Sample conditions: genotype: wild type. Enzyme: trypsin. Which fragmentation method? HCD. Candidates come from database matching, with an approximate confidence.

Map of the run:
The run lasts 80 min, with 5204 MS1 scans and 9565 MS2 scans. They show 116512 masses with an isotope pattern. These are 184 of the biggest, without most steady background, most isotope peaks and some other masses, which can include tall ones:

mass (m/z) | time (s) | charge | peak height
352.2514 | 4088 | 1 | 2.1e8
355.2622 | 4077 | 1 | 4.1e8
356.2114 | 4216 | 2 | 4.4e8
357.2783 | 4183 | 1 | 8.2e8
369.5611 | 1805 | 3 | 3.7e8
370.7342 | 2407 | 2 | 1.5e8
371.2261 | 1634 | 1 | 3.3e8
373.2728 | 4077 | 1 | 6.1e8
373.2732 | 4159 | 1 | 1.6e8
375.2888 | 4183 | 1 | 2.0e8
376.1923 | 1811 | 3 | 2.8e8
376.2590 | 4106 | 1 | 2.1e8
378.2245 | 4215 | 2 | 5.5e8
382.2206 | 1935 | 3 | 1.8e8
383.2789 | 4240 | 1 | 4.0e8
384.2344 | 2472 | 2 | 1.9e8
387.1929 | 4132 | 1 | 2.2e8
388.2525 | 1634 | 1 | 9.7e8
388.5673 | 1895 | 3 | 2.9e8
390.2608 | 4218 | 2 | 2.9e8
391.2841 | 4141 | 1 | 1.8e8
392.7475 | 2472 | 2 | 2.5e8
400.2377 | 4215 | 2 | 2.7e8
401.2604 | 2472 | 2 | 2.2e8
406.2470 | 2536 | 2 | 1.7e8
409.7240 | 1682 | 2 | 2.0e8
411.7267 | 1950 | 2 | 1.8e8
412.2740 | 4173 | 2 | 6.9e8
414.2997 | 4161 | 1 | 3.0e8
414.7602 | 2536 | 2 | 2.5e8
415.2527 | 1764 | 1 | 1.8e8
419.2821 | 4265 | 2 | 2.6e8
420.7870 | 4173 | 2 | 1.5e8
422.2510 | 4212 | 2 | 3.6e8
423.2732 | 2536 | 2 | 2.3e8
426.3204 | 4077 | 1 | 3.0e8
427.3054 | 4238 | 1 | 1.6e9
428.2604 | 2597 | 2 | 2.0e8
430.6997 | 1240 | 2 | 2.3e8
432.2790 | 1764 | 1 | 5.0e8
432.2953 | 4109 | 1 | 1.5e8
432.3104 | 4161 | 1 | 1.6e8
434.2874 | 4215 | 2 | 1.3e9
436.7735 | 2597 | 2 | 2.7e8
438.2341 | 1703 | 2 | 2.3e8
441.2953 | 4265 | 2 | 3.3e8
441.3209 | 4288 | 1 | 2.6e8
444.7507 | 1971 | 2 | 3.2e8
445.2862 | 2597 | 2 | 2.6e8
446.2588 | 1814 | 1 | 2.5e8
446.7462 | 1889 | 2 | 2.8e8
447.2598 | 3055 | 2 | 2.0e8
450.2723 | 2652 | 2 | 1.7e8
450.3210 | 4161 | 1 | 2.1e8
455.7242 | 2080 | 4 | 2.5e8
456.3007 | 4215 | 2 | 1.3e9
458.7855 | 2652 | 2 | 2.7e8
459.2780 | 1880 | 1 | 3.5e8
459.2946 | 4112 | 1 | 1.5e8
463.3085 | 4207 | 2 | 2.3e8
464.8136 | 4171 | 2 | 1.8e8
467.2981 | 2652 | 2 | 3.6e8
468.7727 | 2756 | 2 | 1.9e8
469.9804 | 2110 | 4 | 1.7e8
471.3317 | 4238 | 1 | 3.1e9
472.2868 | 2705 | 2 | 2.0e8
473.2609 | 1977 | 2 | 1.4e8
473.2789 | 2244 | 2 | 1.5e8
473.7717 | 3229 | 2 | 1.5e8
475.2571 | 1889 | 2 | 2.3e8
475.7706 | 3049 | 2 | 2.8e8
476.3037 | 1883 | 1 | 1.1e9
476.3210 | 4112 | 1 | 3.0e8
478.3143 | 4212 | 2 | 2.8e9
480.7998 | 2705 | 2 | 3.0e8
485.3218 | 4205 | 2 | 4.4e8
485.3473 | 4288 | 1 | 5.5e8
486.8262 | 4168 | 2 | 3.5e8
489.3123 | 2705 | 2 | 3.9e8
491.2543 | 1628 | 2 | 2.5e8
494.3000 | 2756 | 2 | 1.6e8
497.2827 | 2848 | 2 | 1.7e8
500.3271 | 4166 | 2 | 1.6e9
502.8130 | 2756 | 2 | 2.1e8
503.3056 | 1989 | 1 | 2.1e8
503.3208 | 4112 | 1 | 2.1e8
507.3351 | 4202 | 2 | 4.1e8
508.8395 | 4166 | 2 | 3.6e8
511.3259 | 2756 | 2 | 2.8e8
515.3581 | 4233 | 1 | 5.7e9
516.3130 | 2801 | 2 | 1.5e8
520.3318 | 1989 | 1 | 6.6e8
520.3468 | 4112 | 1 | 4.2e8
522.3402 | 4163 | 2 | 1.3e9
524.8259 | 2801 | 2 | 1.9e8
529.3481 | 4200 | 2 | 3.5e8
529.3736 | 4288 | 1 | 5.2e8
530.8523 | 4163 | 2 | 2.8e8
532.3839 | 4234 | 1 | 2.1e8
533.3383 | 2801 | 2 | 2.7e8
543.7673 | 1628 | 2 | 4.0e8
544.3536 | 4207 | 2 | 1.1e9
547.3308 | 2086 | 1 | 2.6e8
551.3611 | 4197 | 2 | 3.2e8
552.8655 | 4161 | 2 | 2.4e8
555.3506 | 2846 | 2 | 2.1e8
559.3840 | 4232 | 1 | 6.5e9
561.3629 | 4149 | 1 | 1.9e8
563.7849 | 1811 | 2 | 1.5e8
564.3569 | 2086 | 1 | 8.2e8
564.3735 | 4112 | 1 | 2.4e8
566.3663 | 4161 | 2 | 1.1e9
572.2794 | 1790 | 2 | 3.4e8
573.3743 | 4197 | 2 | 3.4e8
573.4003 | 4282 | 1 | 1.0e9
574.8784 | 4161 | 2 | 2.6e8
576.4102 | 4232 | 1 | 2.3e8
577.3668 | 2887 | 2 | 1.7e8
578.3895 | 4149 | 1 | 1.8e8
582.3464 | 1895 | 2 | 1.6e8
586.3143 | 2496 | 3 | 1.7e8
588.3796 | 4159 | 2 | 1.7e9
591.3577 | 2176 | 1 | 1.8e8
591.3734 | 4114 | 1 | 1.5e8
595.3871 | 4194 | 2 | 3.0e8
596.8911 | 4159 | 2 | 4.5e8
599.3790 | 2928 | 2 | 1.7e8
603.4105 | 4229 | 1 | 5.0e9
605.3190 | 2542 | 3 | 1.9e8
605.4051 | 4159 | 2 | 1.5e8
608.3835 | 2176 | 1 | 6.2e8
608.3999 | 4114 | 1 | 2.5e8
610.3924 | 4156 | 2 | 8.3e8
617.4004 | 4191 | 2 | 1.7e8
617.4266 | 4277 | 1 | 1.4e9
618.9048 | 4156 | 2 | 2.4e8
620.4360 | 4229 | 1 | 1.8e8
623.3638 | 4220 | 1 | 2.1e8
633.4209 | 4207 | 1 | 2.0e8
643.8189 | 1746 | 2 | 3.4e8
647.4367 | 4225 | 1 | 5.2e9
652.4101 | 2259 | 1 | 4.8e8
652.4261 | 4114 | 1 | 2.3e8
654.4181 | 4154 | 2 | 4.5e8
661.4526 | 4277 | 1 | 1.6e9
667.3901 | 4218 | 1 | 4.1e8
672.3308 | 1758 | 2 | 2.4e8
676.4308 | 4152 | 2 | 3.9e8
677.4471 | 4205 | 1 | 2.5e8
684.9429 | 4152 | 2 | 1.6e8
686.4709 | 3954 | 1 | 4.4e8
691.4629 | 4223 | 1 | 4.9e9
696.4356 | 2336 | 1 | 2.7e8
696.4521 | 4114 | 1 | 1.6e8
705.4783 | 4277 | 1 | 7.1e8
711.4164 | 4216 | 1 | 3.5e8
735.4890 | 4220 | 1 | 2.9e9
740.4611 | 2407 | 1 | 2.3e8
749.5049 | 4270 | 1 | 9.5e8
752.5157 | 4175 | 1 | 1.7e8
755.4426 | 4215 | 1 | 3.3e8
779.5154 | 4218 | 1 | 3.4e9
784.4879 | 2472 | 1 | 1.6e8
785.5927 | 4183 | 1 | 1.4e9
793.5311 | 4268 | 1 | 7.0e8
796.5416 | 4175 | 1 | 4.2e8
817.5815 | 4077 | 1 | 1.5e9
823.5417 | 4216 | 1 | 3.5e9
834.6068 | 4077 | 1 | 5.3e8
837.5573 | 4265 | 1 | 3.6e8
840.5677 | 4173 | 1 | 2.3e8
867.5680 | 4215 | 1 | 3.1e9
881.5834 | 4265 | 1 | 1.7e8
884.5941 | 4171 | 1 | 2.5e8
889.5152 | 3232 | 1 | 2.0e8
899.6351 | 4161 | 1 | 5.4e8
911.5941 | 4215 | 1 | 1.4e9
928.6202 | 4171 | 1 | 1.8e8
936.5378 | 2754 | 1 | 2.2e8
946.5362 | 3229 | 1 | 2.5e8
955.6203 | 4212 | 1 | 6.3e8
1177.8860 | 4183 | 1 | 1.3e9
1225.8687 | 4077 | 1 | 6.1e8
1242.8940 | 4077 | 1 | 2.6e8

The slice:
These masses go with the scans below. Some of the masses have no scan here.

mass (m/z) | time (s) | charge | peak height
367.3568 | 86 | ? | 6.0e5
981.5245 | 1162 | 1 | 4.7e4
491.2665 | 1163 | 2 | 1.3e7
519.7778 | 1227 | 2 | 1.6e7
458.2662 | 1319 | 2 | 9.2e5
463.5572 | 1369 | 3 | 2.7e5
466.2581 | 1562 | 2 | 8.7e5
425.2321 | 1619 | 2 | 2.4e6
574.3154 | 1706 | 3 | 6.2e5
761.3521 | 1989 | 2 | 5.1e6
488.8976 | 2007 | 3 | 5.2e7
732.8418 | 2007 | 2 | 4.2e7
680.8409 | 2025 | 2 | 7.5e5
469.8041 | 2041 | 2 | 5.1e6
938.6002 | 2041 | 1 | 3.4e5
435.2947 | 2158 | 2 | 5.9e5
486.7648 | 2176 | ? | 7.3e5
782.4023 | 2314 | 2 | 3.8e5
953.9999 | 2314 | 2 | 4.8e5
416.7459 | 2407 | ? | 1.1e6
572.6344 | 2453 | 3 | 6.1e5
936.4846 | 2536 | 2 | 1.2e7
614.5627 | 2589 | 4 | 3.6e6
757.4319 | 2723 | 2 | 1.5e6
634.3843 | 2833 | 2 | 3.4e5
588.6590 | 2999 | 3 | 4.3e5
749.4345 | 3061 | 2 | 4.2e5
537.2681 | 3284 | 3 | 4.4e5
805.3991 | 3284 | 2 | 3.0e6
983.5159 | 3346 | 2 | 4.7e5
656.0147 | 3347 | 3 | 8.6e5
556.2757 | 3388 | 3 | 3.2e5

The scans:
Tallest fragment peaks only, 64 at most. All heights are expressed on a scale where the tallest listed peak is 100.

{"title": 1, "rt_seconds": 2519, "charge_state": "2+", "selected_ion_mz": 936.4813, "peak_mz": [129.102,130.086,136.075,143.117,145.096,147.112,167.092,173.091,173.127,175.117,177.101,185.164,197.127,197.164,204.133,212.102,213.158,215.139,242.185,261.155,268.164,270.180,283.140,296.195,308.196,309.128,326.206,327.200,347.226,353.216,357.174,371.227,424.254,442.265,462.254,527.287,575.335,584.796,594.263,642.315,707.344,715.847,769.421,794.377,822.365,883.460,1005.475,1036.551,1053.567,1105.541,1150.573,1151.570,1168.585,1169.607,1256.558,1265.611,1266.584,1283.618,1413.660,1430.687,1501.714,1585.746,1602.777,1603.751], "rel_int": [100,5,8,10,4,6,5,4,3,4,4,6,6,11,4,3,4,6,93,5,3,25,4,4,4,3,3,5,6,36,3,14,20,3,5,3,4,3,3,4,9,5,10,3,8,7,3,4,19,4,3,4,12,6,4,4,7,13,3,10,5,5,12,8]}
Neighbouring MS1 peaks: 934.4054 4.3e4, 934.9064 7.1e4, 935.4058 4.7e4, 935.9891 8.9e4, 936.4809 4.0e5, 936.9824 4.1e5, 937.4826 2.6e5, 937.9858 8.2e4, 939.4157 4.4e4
Peaks accounted for: 147.112 [y(1)]; 347.226 [y(3)]; 462.254 [y(4)]; 575.335 [y(5)]; 1283.618 [y(11)]; 642.315 [y(11) 2+]; 1430.687 [y(12)]; 715.847 [y(12) 2+]; 1501.714 [y(13)]; 1602.777 [y(14)]; 270.180 [b(2)]; 371.227 [b(3)]; 442.265 [b(4)]; 130.086 [y(1)-NH3]; 1151.570 [y(10)-H2O]; 1265.611 [y(11)-H2O]; 1266.584 [y(11)-NH3]; 1413.660 [y(12)-NH3]; 1585.746 [y(14)-NH3]; 353.216 [b(3)-H2O]; 424.254 [b(4)-H2O]; 129.102 [a(1)]; 242.185 [a(2)]; 145.096 [int. TA-CO]; 173.091 [int. TA]; 197.127 [int. IT-H2O]; 215.139 [int. IT]
Peptide candidates:
1. (cam)-VITAFNDDLNHLDSLK [leaning]

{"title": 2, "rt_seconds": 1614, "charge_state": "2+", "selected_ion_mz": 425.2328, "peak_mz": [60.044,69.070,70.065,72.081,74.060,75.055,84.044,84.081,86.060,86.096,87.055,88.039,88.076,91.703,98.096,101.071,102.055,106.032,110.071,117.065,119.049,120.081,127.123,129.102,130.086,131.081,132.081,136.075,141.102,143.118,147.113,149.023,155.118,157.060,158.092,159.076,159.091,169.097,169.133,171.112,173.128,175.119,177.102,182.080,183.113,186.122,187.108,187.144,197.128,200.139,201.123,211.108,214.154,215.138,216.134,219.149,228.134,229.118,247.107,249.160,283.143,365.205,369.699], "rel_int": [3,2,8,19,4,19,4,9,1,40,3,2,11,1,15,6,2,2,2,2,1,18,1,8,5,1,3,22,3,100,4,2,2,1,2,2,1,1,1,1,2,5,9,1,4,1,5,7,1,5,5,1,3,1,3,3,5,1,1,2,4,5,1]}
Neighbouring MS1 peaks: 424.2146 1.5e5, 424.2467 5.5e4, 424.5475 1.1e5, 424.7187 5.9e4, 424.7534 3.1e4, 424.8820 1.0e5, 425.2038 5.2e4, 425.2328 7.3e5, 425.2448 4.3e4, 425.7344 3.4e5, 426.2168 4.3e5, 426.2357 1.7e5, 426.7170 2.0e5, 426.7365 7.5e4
Peaks accounted for: none made
Peptide candidates: unassigned

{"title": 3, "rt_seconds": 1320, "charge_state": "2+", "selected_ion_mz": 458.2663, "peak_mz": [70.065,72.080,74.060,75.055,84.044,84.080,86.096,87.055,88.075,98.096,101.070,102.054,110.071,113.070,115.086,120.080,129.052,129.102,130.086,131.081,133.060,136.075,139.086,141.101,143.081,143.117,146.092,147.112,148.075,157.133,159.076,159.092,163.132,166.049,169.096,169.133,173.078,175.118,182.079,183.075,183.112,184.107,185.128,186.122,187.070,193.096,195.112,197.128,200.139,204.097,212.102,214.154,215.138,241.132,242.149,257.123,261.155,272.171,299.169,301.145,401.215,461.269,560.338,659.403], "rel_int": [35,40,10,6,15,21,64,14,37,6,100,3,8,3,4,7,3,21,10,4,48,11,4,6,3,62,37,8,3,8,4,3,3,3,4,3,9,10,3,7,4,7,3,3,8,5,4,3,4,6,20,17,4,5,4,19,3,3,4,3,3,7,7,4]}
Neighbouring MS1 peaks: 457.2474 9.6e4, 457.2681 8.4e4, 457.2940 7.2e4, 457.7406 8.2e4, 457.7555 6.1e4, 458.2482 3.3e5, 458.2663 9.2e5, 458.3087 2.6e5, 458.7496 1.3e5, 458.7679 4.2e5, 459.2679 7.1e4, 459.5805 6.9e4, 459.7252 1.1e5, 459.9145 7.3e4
Peaks accounted for: 147.112 [y(1)]; 461.269 [y(4)]; 560.338 [y(5)]; 659.403 [y(6)]; 257.123 [b(2)]; 129.102 [y(1)-H2O]; 130.086 [y(1)-NH3]; 101.070 [a(1)]; 72.080 [imm V]; 84.044 [imm Q-NH3]; 84.080 [imm K-NH3]; 86.096 [imm L/I]; 87.055 [imm N]
Peptide candidates:
1. (cam)-AQVVSNLK [tentative]

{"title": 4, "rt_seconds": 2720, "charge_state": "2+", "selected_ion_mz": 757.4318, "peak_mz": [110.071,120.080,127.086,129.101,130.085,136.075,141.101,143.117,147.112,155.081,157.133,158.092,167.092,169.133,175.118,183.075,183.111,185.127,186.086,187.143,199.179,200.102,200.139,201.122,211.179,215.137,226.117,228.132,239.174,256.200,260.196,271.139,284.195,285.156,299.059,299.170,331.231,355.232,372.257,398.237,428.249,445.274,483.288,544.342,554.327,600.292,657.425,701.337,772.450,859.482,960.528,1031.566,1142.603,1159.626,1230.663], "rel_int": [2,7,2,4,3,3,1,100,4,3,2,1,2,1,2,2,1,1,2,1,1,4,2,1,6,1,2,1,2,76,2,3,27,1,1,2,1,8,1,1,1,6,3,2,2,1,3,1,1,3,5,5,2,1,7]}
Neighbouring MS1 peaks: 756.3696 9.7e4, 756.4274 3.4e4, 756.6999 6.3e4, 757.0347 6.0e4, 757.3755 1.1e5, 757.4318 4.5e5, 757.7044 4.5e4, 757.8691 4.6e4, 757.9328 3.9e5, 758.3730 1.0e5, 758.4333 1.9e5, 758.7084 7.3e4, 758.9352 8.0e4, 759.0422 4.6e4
Peaks accounted for: 147.112 [y(1)]; 260.196 [y(2)]; 331.231 [y(3)]; 445.274 [y(4)]; 544.342 [y(5)]; 657.425 [y(6)]; 772.450 [y(7)]; 859.482 [y(8)]; 960.528 [y(9)]; 1031.566 [y(10)]; 1159.626 [y(11)]; 1230.663 [y(12)]; 284.195 [b(2)]; 355.232 [b(3)]; 483.288 [b(4)]; 554.327 [b(5)]; 129.101 [y(1)-H2O]; 130.085 [y(1)-NH3]; 428.249 [y(4)-NH3]; 1142.603 [y(11)-NH3]; 143.117 [a(1)]; 256.200 [a(2)]; 157.133 [int. LA-CO]; 158.092 [int. NA-CO]; 185.127 [int. LA]; 186.086 [int. NA]; 200.102 [int. AQ]; 271.139 [int. AQA]; 285.156 [int. VNA]; 299.170 [int. NAI]; 398.237 [int. LVNA]
Peptide candidates:
1. (cam)-ILAQATSDLVNAIK [leaning]

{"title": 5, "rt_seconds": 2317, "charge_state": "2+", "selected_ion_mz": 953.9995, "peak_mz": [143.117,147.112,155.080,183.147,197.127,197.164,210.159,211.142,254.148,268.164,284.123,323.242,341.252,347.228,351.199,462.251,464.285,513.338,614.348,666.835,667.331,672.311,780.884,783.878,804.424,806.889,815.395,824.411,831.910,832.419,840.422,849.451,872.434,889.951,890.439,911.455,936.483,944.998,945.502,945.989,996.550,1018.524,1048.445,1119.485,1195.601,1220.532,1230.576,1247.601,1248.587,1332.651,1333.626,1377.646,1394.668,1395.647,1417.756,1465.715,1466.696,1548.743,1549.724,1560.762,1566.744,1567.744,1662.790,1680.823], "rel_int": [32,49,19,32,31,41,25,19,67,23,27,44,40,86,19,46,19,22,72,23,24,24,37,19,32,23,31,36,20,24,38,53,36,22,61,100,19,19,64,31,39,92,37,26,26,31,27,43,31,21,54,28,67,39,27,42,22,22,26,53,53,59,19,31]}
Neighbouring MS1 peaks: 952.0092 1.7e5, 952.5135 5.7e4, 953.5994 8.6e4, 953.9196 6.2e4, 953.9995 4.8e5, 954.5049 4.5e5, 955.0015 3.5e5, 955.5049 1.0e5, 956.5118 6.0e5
Peaks accounted for: 147.112 [y(1)]; 347.228 [y(3)]; 462.251 [y(4)]; 996.550 [y(9)]; 1247.601 [y(11)]; 1394.668 [y(12)]; 1465.715 [y(13)]; 1566.744 [y(14)]; 783.878 [y(14) 2+]; 840.422 [y(15) 2+]; 889.951 [y(16) 2+]; 341.252 [b(3)]; 513.338 [b(5)]; 911.455 [b(8)]; 1195.601 [b(11)]; 1332.651 [b(12)]; 666.835 [b(12) 2+]; 1560.762 [b(14)]; 780.884 [b(14) 2+]; 824.411 [b(15) 2+]; 1230.576 [y(11)-NH3]; 1377.646 [y(12)-NH3]; 1548.743 [y(14)-H2O]; 1549.724 [y(14)-NH3]; 1662.790 [y(15)-NH3]; 831.910 [y(15)-NH3 2+]; 210.159 [b(2)-H2O]; 211.142 [b(2)-NH3]; 323.242 [b(3)-H2O]; 815.395 [b(15)-H2O 2+]; 872.434 [b(16)-NH3 2+]; 944.998 [precursor-H2O 2+]; 945.502 [precursor-NH3 2+]; 667.331 [b(12) 2+ isotope]; 832.419 [y(15)-NH3 2+ isotope]; 1567.744 [y(14) isotope]
Peptide candidates:
1. KVITAFNDGLNHLDSLK with a sodium ion in place of a proton (+21.982 Da); the site is not settled [fairly confident]

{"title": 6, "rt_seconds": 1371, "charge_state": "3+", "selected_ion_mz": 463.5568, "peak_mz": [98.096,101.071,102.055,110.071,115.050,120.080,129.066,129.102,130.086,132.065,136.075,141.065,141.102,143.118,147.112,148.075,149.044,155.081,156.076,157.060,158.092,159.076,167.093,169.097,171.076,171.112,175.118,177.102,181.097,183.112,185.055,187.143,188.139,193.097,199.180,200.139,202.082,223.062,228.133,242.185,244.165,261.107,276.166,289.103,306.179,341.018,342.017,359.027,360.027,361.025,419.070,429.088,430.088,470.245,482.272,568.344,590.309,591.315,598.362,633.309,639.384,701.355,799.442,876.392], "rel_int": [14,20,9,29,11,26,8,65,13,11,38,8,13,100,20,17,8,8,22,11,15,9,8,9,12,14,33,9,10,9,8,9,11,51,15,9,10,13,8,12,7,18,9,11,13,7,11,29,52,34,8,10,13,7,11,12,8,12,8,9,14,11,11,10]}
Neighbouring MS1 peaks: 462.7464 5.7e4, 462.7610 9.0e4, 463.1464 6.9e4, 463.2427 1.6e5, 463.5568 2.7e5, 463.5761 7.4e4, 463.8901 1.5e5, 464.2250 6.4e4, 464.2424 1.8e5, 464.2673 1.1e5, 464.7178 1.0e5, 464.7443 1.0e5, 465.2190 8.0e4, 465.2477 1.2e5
Peaks accounted for: 175.118 [y(1)]; 276.166 [y(2)]; 470.245 [y(3)]; 633.309 [y(4)]; 876.392 [y(6)]; 202.082 [b(2)]; 158.092 [y(1)-NH3]; 185.055 [b(2)-NH3]; 102.055 [imm E]; 110.071 [imm H]; 136.075 [imm Y]
Peptide candidates:
1. SNPTLNEYH(cam)TR [leaning]

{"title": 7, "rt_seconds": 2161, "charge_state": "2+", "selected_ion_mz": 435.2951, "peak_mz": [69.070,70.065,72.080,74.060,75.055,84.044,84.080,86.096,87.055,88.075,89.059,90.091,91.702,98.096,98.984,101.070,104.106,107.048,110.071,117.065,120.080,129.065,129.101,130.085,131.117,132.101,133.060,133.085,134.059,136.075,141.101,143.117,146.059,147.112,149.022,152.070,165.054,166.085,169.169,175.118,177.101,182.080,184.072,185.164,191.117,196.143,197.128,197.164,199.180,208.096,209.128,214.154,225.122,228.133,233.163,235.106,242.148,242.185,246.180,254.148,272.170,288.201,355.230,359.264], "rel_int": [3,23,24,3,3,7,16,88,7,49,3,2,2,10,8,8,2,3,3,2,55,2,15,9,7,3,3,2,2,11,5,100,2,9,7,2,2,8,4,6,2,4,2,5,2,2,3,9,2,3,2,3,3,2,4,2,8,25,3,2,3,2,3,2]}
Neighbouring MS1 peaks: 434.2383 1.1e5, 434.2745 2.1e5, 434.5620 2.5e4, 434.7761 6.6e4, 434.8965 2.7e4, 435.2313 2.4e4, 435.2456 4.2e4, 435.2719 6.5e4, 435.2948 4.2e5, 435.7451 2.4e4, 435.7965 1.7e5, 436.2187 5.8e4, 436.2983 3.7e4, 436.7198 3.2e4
Peaks accounted for: none made
Peptide candidates: unknown

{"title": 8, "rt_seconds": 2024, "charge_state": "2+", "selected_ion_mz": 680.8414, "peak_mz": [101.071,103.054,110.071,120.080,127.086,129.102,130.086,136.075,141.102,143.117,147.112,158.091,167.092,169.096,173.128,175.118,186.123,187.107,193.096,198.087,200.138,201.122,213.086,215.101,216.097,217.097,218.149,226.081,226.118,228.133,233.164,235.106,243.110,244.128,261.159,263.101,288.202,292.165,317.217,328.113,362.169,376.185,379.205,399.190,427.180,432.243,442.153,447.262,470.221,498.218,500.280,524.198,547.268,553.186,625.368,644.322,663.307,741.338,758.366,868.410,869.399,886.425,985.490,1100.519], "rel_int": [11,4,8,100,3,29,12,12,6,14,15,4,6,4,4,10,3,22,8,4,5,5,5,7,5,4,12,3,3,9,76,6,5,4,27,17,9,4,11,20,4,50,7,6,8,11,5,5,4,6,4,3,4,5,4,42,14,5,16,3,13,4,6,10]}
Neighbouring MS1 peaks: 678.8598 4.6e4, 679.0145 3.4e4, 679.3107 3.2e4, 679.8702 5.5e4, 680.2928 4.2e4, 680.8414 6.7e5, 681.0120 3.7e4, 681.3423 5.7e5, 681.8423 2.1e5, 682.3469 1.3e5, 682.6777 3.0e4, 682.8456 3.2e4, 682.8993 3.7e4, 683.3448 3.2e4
Peaks accounted for: 147.112 [y(1)]; 218.149 [y(2)]; 317.217 [y(3)]; 432.243 [y(4)]; 547.268 [y(5)]; 644.322 [y(6)]; 758.366 [y(7)]; 886.425 [y(8)]; 985.490 [y(9)]; 1100.519 [y(10)]; 261.159 [b(2)]; 376.185 [b(3)]; 129.102 [y(1)-H2O]; 130.086 [y(1)-NH3]; 200.138 [y(2)-H2O]; 201.122 [y(2)-NH3]; 741.338 [y(7)-NH3]; 868.410 [y(8)-H2O]; 869.399 [y(8)-NH3]; 233.164 [a(2)]; 187.107 [int. DV-CO]; 213.086 [int. PD]; 215.101 [int. DV]; 228.133 [int. VQ]; 235.106 [int. FD-CO]; 243.110 [int. QN]; 263.101 [int. FD]; 328.113 [int. PDD]; 362.169 [int. FDV]; 427.180 [int. PDDV]; 442.153 [int. NPDD]; 498.218 [int. PDDVA]; 101.071 [imm Q]; 120.080 [imm F]
Peptide candidates:
1. IFDVQNPDDVAK [confident]

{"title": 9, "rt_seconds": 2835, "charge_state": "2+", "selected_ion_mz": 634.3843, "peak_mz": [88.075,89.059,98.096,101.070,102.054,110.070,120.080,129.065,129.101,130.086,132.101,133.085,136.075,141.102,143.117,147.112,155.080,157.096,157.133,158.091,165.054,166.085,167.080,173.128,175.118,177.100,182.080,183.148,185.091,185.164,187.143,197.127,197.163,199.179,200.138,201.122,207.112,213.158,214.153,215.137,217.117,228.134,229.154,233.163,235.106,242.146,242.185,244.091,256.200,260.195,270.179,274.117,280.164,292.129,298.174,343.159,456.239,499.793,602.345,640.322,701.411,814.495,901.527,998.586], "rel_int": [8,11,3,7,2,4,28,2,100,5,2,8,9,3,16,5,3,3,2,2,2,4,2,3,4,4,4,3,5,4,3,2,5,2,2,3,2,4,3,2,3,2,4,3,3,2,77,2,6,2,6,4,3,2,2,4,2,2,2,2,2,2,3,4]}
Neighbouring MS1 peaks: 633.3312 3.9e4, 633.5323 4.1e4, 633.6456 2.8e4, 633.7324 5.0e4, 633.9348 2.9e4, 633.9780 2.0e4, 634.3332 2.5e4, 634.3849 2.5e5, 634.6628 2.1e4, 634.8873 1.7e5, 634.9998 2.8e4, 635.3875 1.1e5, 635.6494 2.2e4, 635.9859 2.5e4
Peaks accounted for: 147.112 [y(1)]; 260.195 [y(2)]; 602.345 [y(5)]; 701.411 [y(6)]; 814.495 [y(7)]; 901.527 [y(8)]; 998.586 [y(9)]; 499.793 [y(9) 2+]; 157.096 [b(1)]; 270.179 [b(2)]; 130.086 [y(1)-NH3]; 129.101 [a(1)]; 242.185 [a(2)]; 167.080 [int. PS-H2O]; 173.128 [int. SI-CO]; 185.091 [int. PS]; 185.164 [int. IV-CO]; 201.122 [int. SI]; 213.158 [int. IV]; 244.091 [int. NE]; 280.164 [int. LPS-H2O]; 298.174 [int. LPS]; 343.159 [int. VNE]; 456.239 [int. IVNE]; 640.322 [int. PSIVNE]; 102.054 [imm E]
Peptide candidates:
1. (cam)-VLPSIVNEVLK [leaning]

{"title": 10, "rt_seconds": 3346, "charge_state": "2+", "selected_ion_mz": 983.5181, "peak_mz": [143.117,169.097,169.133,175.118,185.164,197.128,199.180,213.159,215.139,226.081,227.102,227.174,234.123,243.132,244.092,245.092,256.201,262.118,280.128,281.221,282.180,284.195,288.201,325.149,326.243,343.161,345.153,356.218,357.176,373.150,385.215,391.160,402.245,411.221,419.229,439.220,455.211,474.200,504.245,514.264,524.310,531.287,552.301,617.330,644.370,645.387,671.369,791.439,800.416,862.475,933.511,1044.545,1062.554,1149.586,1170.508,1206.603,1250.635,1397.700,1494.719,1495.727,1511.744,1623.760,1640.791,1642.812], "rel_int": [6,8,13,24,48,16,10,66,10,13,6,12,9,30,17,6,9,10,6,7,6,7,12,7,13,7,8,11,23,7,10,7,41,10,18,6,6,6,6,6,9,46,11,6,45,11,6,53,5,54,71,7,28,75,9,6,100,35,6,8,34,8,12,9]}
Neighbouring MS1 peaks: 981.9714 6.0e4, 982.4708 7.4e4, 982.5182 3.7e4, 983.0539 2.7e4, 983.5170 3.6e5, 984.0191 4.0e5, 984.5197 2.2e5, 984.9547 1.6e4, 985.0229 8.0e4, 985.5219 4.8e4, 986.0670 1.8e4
Peaks accounted for: 175.118 [y(1)]; 288.201 [y(2)]; 402.245 [y(3)]; 531.287 [y(4)]; 644.370 [y(5)]; 791.439 [y(6)]; 862.475 [y(7)]; 933.511 [y(8)]; 1062.554 [y(9)]; 1149.586 [y(10)]; 1250.635 [y(11)]; 1397.700 [y(12)]; 1511.744 [y(13)]; 1640.791 [y(14)]; 213.159 [b(2)]; 326.243 [b(3)]; 385.215 [y(3)-NH3]; 514.264 [y(4)-NH3]; 1044.545 [y(9)-H2O]; 1494.719 [y(13)-NH3]; 1623.760 [y(14)-NH3]; 552.301 [b(5)-NH3]; 800.416 [b(7)-NH3]; 185.164 [a(2)]; 199.180 [int. LL-CO]; 215.139 [int. LE-CO]; 226.081 [int. EN-H2O]; 227.174 [int. LL]; 234.123 [int. NF-CO]; 243.132 [int. LE]; 244.092 [int. EN]; 262.118 [int. NF]; 356.218 [int. LLE]; 357.176 [int. LEN]; 373.150 [int. ENF-H2O]; 391.160 [int. ENF]; 504.245 [int. LENF]; 1495.727 [y(13)-NH3 isotope]
Peptide candidates:
1. VLLENFTSEAAFIENLR [confident]

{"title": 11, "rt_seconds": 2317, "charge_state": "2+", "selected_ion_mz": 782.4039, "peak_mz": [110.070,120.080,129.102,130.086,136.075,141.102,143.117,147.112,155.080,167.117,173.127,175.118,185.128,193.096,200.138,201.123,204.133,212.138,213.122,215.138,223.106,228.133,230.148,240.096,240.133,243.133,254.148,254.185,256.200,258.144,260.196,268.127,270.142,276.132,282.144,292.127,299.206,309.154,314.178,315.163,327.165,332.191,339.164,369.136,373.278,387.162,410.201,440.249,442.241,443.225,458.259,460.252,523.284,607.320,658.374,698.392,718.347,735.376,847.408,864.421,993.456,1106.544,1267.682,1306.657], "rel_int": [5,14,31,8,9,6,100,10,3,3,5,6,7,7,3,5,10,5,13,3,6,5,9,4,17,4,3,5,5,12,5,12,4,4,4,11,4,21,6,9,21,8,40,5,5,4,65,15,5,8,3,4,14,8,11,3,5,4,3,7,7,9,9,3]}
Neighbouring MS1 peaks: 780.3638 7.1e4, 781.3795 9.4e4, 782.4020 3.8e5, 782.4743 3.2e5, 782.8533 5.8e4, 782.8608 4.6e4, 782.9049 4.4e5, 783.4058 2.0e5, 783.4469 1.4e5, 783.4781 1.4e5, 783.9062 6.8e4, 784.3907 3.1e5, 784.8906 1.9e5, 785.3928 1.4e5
Peaks accounted for: 147.112 [y(1)]; 204.133 [y(2)]; 332.191 [y(3)]; 460.252 [y(4)]; 607.320 [y(5)]; 735.376 [y(6)]; 864.421 [y(7)]; 993.456 [y(8)]; 1106.544 [y(9)]; 1306.657 [y(11)]; 258.144 [b(2)]; 458.259 [b(4)]; 129.102 [y(1)-H2O]; 130.086 [y(1)-NH3]; 315.163 [y(3)-NH3]; 442.241 [y(4)-H2O]; 443.225 [y(4)-NH3]; 718.347 [y(6)-NH3]; 240.133 [b(2)-H2O]; 327.165 [b(3)-H2O]; 440.249 [b(4)-H2O]; 143.117 [a(1)]; 230.148 [a(2)]; 173.127 [int. SL-CO]; 201.123 [int. SL]; 215.138 [int. LE-CO]; 243.133 [int. LE]; 276.132 [int. QF]; 120.080 [imm F]
Peptide candidates:
1. (cam)-ISSLLEEQFQQGK [leaning]

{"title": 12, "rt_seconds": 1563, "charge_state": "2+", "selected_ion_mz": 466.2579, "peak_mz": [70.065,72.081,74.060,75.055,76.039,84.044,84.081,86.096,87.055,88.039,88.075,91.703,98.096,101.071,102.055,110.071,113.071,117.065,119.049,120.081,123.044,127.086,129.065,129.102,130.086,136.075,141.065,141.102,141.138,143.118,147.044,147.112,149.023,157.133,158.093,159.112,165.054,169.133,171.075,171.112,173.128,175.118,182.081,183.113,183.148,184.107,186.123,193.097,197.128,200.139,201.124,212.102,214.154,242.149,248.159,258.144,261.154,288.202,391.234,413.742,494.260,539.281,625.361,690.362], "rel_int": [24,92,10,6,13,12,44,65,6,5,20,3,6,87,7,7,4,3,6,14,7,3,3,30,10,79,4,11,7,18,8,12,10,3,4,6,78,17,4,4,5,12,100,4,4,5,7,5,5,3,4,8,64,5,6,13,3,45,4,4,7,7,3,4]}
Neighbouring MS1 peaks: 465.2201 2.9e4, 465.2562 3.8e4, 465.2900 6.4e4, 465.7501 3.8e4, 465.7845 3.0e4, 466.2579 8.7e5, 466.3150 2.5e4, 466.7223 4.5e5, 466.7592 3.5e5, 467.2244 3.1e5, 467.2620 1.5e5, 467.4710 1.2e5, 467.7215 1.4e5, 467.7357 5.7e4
Peaks accounted for: none made
Peptide candidates: no peptide assigned

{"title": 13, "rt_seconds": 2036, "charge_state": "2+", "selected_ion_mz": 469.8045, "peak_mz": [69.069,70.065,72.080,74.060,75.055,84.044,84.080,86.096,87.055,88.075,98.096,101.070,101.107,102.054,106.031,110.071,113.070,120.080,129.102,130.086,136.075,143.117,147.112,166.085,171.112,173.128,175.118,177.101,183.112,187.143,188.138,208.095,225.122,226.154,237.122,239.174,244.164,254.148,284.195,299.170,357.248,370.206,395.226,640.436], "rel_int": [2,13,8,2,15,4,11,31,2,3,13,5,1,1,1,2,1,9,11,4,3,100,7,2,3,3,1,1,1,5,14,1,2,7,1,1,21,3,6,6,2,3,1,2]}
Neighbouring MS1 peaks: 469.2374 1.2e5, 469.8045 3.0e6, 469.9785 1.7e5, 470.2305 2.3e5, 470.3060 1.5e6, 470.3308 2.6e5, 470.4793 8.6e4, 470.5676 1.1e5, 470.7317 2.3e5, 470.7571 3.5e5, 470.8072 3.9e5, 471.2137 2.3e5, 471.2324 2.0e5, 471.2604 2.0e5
Peaks accounted for: 147.112 [y(1)]; 244.164 [y(2)]; 357.248 [y(3)]; 171.112 [b(1)]; 284.195 [b(2)]; 129.102 [y(1)-H2O]; 130.086 [y(1)-NH3]; 226.154 [y(2)-H2O]; 143.117 [a(1)]; 299.170 [int. LGQ]; 70.065 [imm P]; 84.044 [imm Q-NH3]; 84.080 [imm K-NH3]; 86.096 [imm L/I]; 101.070 [imm Q]; 101.107 [imm K]
Peptide candidates:
1. (cam)-LLGQLLPK [fairly confident]

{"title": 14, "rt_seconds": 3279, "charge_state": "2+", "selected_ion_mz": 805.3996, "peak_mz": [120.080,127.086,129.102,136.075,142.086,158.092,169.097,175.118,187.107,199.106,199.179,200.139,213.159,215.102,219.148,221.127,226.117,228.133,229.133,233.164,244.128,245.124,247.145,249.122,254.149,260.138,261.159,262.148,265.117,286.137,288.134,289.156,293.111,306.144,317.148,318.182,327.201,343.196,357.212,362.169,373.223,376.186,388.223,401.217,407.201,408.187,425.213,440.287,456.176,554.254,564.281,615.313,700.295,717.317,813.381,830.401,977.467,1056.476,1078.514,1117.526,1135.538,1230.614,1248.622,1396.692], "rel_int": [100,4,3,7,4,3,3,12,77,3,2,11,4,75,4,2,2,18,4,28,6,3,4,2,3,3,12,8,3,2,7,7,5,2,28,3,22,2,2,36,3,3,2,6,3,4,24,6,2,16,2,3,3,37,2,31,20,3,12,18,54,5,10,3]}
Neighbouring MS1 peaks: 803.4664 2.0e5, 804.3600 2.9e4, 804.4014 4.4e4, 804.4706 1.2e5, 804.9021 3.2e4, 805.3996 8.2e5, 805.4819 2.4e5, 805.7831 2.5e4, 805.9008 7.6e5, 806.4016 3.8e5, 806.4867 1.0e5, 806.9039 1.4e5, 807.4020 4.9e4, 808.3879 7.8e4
Peaks accounted for: 175.118 [y(1)]; 262.148 [y(2)]; 425.213 [y(3)]; 554.254 [y(4)]; 717.317 [y(5)]; 830.401 [y(6)]; 977.467 [y(7)]; 1078.514 [y(8)]; 1135.538 [y(9)]; 1248.622 [y(10)]; 215.102 [b(2)]; 362.169 [b(3)]; 158.092 [y(1)-NH3]; 245.124 [y(2)-NH3]; 407.201 [y(3)-H2O]; 408.187 [y(3)-NH3]; 700.295 [y(5)-NH3]; 813.381 [y(6)-NH3]; 1117.526 [y(9)-H2O]; 1230.614 [y(10)-H2O]; 615.313 [b(6)-H2O]; 187.107 [a(2)]; 219.148 [int. VF-CO]; 221.127 [int. TF-CO]; 233.164 [int. FL-CO]; 247.145 [int. VF]; 249.122 [int. TF]; 261.159 [int. FL]; 265.117 [int. YE-CO]; 288.134 [int. GTF-H2O]; 293.111 [int. YE]; 306.144 [int. GTF]; 318.182 [int. FLG]; 456.176 [int. YEY]; 120.080 [imm F]; 136.075 [imm Y]
Peptide candidates:
1. DVFLGTFLYEYSR [confident]

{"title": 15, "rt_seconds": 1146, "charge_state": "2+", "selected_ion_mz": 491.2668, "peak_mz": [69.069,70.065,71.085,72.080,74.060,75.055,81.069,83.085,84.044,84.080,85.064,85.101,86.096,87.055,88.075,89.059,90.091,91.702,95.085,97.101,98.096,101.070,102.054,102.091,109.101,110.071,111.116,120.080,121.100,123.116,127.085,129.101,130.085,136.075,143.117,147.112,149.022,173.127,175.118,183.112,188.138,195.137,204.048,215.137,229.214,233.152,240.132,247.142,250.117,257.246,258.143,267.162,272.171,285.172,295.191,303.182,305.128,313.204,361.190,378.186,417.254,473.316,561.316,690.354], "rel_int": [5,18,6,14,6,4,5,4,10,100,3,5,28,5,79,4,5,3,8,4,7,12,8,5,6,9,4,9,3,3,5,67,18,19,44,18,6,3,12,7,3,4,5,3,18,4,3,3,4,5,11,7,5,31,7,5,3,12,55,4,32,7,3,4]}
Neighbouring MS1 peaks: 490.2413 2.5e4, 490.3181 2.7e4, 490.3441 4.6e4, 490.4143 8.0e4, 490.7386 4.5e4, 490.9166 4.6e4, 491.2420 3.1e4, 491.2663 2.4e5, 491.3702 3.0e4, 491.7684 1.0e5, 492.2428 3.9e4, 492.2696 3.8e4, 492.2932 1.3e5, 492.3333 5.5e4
Peaks accounted for: 147.112 [y(1)]; 561.316 [y(5)]; 690.354 [y(6)]; 129.101 [y(1)-H2O]; 130.085 [y(1)-NH3]; 258.143 [y(2)-H2O]; 74.060 [imm T]; 84.044 [imm E-H2O]; 84.080 [imm K-NH3]; 86.096 [imm L/I]; 102.054 [imm E]; 136.075 [imm Y]
Peptide candidates:
1. KYEATLEK [fairly confident]

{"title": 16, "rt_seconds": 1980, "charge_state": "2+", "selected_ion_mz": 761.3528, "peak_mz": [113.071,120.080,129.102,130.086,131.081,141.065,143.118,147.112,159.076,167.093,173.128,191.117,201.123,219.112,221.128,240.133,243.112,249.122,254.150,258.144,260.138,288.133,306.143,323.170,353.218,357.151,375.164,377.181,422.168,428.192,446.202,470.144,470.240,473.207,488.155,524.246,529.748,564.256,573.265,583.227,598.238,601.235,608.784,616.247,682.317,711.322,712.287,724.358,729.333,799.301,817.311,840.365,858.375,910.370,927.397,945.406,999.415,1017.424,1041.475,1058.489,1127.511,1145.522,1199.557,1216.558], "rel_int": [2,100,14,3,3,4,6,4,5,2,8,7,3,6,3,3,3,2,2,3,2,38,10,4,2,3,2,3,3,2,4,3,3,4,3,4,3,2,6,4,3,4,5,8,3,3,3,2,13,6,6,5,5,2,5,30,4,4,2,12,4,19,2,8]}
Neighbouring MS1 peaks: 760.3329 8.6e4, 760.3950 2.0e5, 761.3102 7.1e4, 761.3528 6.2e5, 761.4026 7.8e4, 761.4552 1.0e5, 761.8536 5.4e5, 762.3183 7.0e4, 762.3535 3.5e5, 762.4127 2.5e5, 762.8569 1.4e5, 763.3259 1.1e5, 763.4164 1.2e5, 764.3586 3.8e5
Peaks accounted for: 147.112 [y(1)]; 422.168 [y(3)]; 616.247 [y(4)]; 729.333 [y(5)]; 858.375 [y(6)]; 945.406 [y(7)]; 473.207 [y(7) 2+]; 1058.489 [y(8)]; 529.748 [y(8) 2+]; 1145.522 [y(9)]; 573.265 [y(9) 2+]; 1216.558 [y(10)]; 608.784 [y(10) 2+]; 682.317 [y(11) 2+]; 159.076 [b(2)]; 306.143 [b(3)]; 377.181 [b(4)]; 129.102 [y(1)-H2O]; 130.086 [y(1)-NH3]; 598.238 [y(4)-H2O]; 711.322 [y(5)-H2O]; 840.365 [y(6)-H2O]; 927.397 [y(7)-H2O]; 1127.511 [y(9)-H2O]; 564.256 [y(9)-H2O 2+]; 141.065 [b(2)-H2O]; 288.133 [b(3)-H2O]; 446.202 [b(5)-H2O]; 131.081 [a(2)]; 173.128 [int. SL-CO]; 191.117 [int. FA-CO]; 201.123 [int. SL]; 219.112 [int. FA]; 221.128 [int. TF-CO]; 249.122 [int. TF]; 470.144 [int. H(cam)C(cam)D]; 524.246 [int. SELH(cam)]; 583.227 [int. LH(cam)C(cam)D]; 120.080 [imm F]
Peptide candidates:
1. GTFASLSELH(cam)C(cam)DK [leaning]

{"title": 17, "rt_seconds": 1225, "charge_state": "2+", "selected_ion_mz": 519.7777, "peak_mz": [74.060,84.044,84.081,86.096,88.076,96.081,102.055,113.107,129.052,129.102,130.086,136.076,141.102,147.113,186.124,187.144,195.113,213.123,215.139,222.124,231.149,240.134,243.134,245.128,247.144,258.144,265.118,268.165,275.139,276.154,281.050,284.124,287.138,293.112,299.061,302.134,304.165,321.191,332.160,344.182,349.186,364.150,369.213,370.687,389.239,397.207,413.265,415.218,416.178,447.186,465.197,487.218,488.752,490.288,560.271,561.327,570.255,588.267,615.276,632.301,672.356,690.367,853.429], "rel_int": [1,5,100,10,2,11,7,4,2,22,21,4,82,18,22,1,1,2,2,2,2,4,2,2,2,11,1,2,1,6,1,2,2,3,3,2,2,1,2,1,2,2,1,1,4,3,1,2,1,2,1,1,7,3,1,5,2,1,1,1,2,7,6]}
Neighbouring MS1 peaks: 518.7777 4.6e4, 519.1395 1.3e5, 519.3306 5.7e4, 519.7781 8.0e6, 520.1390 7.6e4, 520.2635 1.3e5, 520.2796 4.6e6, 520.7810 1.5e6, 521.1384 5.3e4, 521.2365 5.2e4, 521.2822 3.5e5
Against scan 15, this peptide measures about 57.02 Da heavier. Shared peaks include scan 15's y(1), y(5) and y(6).
Peaks accounted for: 147.113 [y(1)]; 276.154 [y(2)]; 389.239 [y(3)]; 490.288 [y(4)]; 561.327 [y(5)]; 690.367 [y(6)]; 853.429 [y(7)]; 186.124 [b(1)]; 349.186 [b(2)]; 275.139 [b(4) 2+]; 129.102 [y(1)-H2O]; 130.086 [y(1)-NH3]; 258.144 [y(2)-H2O]; 672.356 [y(6)-H2O]; 332.160 [b(2)-NH3]; 632.301 [b(5)-H2O]; 321.191 [a(2)]; 284.124 [int. EAT-H2O]; 302.134 [int. EAT]; 344.182 [int. TLE]; 364.150 [int. YEA]; 415.218 [int. EATL]; 465.197 [int. YEAT]; 74.060 [imm T]; 84.044 [imm E-H2O]; 84.081 [imm K-NH3]; 86.096 [imm L/I]; 102.055 [imm E]; 136.076 [imm Y]
Peptide candidates:
1. (cam)-KYEATLEK [fairly confident]

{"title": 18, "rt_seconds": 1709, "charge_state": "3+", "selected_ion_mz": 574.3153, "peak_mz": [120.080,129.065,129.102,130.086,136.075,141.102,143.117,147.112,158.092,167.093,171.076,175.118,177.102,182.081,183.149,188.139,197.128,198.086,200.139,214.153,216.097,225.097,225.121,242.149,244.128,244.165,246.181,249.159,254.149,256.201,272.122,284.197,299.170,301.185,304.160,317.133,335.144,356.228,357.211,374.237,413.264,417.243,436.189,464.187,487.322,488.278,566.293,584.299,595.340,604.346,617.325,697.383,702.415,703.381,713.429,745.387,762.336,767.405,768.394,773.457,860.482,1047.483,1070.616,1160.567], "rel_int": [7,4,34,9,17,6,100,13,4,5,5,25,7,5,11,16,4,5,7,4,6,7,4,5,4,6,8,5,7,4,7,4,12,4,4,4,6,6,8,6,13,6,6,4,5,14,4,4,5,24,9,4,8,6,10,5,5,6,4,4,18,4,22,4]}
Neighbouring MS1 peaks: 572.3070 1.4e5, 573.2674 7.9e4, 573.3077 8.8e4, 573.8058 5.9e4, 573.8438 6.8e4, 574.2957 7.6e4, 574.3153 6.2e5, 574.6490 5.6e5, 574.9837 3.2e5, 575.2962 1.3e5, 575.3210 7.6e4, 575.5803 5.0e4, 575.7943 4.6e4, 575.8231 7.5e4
Peaks accounted for: 147.112 [y(1)]; 246.181 [y(2)]; 374.237 [y(3)]; 487.322 [y(4)]; 244.165 [y(4) 2+]; 702.415 [y(6)]; 773.457 [y(7)]; 860.482 [y(8)]; 1070.616 [y(10)]; 604.346 [y(11) 2+]; 299.170 [b(2)]; 129.102 [y(1)-H2O]; 130.086 [y(1)-NH3]; 356.228 [y(3)-H2O]; 357.211 [y(3)-NH3]; 595.340 [y(11)-H2O 2+]; 703.381 [y(13)-NH3 2+]; 767.405 [y(14)-NH3 2+]; 143.117 [a(1)]; 198.086 [int. QS-H2O]; 214.153 [int. QI-CO]; 216.097 [int. QS]; 225.097 [int. SH]; 242.149 [int. QI]; 584.299 [int. PLSASQ]
Peptide candidates:
1. (cam)-LQQSHPLSASQIQVK [leaning]

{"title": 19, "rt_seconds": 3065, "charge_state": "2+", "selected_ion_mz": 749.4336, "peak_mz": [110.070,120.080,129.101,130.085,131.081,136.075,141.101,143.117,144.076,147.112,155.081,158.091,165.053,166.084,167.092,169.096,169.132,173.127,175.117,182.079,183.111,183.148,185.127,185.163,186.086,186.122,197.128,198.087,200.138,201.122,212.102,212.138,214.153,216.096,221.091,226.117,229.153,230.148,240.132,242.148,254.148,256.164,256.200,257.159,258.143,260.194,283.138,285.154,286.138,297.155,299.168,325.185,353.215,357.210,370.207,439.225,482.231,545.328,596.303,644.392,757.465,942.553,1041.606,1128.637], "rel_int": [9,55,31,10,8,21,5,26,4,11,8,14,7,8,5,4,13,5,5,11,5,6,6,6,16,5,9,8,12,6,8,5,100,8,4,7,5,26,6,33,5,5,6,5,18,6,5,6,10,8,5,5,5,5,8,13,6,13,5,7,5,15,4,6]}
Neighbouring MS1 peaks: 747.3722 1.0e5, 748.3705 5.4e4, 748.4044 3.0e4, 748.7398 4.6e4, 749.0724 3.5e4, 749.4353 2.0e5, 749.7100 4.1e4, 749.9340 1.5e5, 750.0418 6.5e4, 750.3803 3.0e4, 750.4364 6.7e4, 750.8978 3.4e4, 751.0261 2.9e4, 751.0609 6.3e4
Peaks accounted for: 147.112 [y(1)]; 260.194 [y(2)]; 545.328 [y(5)]; 644.392 [y(6)]; 942.553 [y(9)]; 242.148 [b(2)]; 370.207 [b(3)]; 129.101 [y(1)-H2O]; 130.085 [y(1)-NH3]; 439.225 [b(4)-H2O]; 596.303 [b(6)-NH3]; 214.153 [a(2)]; 285.154 [int. VGQ]; 286.138 [int. VGE]; 299.168 [int. GQI]
Peptide candidates:
1. (cam)-ALQSVGQIVGEVLK [leaning]

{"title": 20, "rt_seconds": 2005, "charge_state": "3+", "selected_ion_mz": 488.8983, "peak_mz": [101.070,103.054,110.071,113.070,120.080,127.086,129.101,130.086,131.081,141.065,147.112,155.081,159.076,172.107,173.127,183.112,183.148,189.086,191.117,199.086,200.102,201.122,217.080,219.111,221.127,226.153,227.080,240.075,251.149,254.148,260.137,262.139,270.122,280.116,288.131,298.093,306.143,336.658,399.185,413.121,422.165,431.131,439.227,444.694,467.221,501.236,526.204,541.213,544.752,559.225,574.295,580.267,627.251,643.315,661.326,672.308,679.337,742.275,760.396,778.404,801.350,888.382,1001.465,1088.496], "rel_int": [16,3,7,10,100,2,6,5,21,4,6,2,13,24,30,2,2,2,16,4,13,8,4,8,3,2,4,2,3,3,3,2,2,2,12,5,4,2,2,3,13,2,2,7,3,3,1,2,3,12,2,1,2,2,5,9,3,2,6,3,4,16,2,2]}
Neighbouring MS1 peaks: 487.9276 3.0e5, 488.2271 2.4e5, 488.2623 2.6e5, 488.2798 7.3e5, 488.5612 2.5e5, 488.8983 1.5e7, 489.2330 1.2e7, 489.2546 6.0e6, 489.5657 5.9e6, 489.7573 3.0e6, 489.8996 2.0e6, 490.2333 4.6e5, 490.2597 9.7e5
Peaks accounted for: 147.112 [y(1)]; 262.139 [y(2)]; 422.165 [y(3)]; 559.225 [y(4)]; 280.116 [y(4) 2+]; 672.308 [y(5)]; 336.658 [y(5) 2+]; 801.350 [y(6)]; 888.382 [y(7)]; 444.694 [y(7) 2+]; 1001.465 [y(8)]; 501.236 [y(8) 2+]; 1088.496 [y(9)]; 544.752 [y(9) 2+]; 580.267 [y(10) 2+]; 159.076 [b(2)]; 306.143 [b(3)]; 129.101 [y(1)-H2O]; 130.086 [y(1)-NH3]; 541.213 [y(4)-H2O]; 141.065 [b(2)-H2O]; 288.131 [b(3)-H2O]; 131.081 [a(2)]; 173.127 [int. SL-CO]; 183.112 [int. SL-H2O]; 189.086 [int. SE-CO]; 191.117 [int. FA-CO]; 201.122 [int. SL]; 217.080 [int. SE]; 219.111 [int. FA]; 251.149 [int. LH]; 298.093 [int. HC(cam)]; 413.121 [int. HC(cam)D]; 467.221 [int. SELH]; 526.204 [int. LHC(cam)D]; 110.071 [imm H]; 120.080 [imm F]
Peptide candidates:
1. GTFASLSELHC(cam)DK [confident]

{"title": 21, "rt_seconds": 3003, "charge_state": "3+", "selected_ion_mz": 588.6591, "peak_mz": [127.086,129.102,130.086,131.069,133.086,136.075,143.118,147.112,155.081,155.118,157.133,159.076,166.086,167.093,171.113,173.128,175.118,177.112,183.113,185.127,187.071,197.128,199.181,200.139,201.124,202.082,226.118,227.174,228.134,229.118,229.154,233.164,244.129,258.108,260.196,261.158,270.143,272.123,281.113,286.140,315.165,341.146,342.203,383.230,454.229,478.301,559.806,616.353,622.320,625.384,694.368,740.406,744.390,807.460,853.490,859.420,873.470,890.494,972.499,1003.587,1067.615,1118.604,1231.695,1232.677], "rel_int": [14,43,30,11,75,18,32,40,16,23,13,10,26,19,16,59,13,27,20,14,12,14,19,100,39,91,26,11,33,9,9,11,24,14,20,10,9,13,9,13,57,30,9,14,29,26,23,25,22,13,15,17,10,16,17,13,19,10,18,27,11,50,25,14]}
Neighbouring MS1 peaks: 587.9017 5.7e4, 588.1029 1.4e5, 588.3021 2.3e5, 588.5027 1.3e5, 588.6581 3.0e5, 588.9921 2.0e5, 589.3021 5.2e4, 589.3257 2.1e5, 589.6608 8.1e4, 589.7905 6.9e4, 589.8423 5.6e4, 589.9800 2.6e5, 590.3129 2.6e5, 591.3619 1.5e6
Peaks accounted for: 147.112 [y(1)]; 260.196 [y(2)]; 478.301 [y(4)]; 694.368 [y(6)]; 807.460 [y(7)]; 201.124 [b(2)]; 315.165 [b(3)]; 129.102 [y(1)-H2O]; 130.086 [y(1)-NH3]; 183.113 [b(2)-H2O]; 173.128 [a(2)]; 342.203 [int. LID]
Peptide candidates:
1. ISNLIDIM(cam)ITDAFLK [doubtful]
2. ISNLID(cam)IMITDAFLK [doubtful]

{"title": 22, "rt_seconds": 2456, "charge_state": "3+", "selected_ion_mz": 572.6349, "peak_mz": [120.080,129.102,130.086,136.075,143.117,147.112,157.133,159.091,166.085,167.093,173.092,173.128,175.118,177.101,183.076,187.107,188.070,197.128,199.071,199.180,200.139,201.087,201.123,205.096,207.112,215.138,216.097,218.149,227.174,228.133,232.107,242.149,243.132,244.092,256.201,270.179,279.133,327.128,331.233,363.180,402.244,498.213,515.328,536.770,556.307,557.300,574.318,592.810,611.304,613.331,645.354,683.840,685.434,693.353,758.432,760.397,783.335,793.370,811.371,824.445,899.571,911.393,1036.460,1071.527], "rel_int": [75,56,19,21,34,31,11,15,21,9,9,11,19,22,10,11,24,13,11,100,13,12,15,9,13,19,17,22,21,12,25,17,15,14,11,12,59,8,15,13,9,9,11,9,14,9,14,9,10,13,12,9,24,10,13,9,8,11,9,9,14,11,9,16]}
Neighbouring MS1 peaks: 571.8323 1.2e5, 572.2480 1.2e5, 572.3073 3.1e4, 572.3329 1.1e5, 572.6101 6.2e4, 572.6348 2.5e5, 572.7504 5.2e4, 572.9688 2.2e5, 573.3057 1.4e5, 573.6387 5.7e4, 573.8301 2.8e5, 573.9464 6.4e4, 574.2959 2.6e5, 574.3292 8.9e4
Peaks accounted for: 147.112 [y(1)]; 218.149 [y(2)]; 331.233 [y(3)]; 574.318 [y(5)]; 645.354 [y(6)]; 758.432 [y(7)]; 227.174 [b(2)]; 1071.527 [b(9)]; 129.102 [y(1)-H2O]; 130.086 [y(1)-NH3]; 200.139 [y(2)-H2O]; 201.123 [y(2)-NH3]; 556.307 [y(5)-H2O]; 199.180 [a(2)]
Peptide candidates:
1. LLEALDDM(cam)LAQDIAK [doubtful]
2. (cam)-LLEALDDMLAQDIAK [doubtful]
3. LLEALD(cam)DMLAQDIAK [doubtful]
4. LLEALDD(cam)MLAQDIAK [doubtful]

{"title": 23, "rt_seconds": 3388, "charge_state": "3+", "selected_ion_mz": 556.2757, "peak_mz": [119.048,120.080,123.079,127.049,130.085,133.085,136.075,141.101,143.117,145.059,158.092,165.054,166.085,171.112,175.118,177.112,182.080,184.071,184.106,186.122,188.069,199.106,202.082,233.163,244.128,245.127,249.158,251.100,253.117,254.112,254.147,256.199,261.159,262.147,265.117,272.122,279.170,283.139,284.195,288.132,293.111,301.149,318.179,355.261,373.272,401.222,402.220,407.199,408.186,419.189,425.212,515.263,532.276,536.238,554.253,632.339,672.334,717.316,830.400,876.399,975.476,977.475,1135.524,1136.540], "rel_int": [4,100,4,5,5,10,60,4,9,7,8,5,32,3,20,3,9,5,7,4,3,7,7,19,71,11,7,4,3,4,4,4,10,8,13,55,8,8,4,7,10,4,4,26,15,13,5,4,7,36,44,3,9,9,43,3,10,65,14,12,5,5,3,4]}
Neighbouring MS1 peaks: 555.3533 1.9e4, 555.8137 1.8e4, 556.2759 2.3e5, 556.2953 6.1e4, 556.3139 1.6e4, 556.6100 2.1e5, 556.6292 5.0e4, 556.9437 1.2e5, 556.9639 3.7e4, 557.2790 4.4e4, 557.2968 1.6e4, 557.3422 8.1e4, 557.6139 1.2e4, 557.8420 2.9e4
Compared with scan 14, the neutral mass is about 57.02 Da heavier. The peaks in common include that scan's y(1), y(2), y(3), y(4), y(5), y(6) and y(7). Moved by the same mass: that scan's b(2) to 272.122, b(3) to 419.189.
Peaks accounted for: 175.118 [y(1)]; 262.147 [y(2)]; 425.212 [y(3)]; 554.253 [y(4)]; 717.316 [y(5)]; 830.400 [y(6)]; 977.475 [y(7)]; 272.122 [b(2)]; 419.189 [b(3)]; 532.276 [b(4)]; 158.092 [y(1)-NH3]; 407.199 [y(3)-H2O]; 408.186 [y(3)-NH3]; 536.238 [y(4)-H2O]; 254.112 [b(2)-H2O]; 672.334 [b(6)-H2O]; 145.059 [a(1)]; 244.128 [a(2)]; 143.117 [int. LG-CO]; 171.112 [int. LG]; 233.163 [int. FL-CO]; 251.100 [int. YS]; 261.159 [int. FL]; 265.117 [int. YE-CO]; 293.111 [int. YE]; 318.179 [int. FLG]; 120.080 [imm F]; 136.075 [imm Y]
Peptide candidates:
1. (cam)-DVFLGTFLYEYSR [leaning]

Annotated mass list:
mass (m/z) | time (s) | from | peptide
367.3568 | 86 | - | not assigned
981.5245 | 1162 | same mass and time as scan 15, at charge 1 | KYEATLEK
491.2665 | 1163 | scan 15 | KYEATLEK
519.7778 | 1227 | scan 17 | (cam)-KYEATLEK
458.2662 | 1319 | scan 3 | (cam)-AQVVSNLK (only a guess)
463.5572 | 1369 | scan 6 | SNPTLNEYH(cam)TR (uncertain)
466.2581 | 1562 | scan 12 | not assigned
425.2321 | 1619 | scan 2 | not assigned
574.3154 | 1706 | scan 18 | (cam)-LQQSHPLSASQIQVK (uncertain)
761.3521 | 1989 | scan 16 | GTFASLSELH(cam)C(cam)DK (uncertain)
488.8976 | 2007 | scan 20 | GTFASLSELHC(cam)DK
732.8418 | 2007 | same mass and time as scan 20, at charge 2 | GTFASLSELHC(cam)DK
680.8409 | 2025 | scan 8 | IFDVQNPDDVAK
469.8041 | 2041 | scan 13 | (cam)-LLGQLLPK
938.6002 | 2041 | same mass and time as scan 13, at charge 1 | (cam)-LLGQLLPK
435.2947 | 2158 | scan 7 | not assigned
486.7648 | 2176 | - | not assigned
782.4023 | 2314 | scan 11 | (cam)-ISSLLEEQFQQGK (uncertain)
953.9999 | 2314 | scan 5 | KVITAFNDGLNHLDSLK plus a sodium ion in place of a proton (+21.982 Da), site not determined
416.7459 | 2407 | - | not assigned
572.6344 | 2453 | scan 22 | LLEALDDM(cam)LAQDIAK (only a guess)
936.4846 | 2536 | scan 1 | (cam)-VITAFNDDLNHLDSLK (uncertain)
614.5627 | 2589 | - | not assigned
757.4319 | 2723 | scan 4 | (cam)-ILAQATSDLVNAIK (uncertain)
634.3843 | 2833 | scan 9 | (cam)-VLPSIVNEVLK (uncertain)
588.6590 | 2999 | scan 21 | ISNLIDIM(cam)ITDAFLK (only a guess)
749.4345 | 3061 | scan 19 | (cam)-ALQSVGQIVGEVLK (uncertain)
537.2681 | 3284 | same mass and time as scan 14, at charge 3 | DVFLGTFLYEYSR
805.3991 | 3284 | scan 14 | DVFLGTFLYEYSR
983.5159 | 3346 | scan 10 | VLLENFTSEAAFIENLR
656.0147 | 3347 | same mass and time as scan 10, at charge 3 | VLLENFTSEAAFIENLR
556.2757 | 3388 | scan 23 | (cam)-DVFLGTFLYEYSR (uncertain)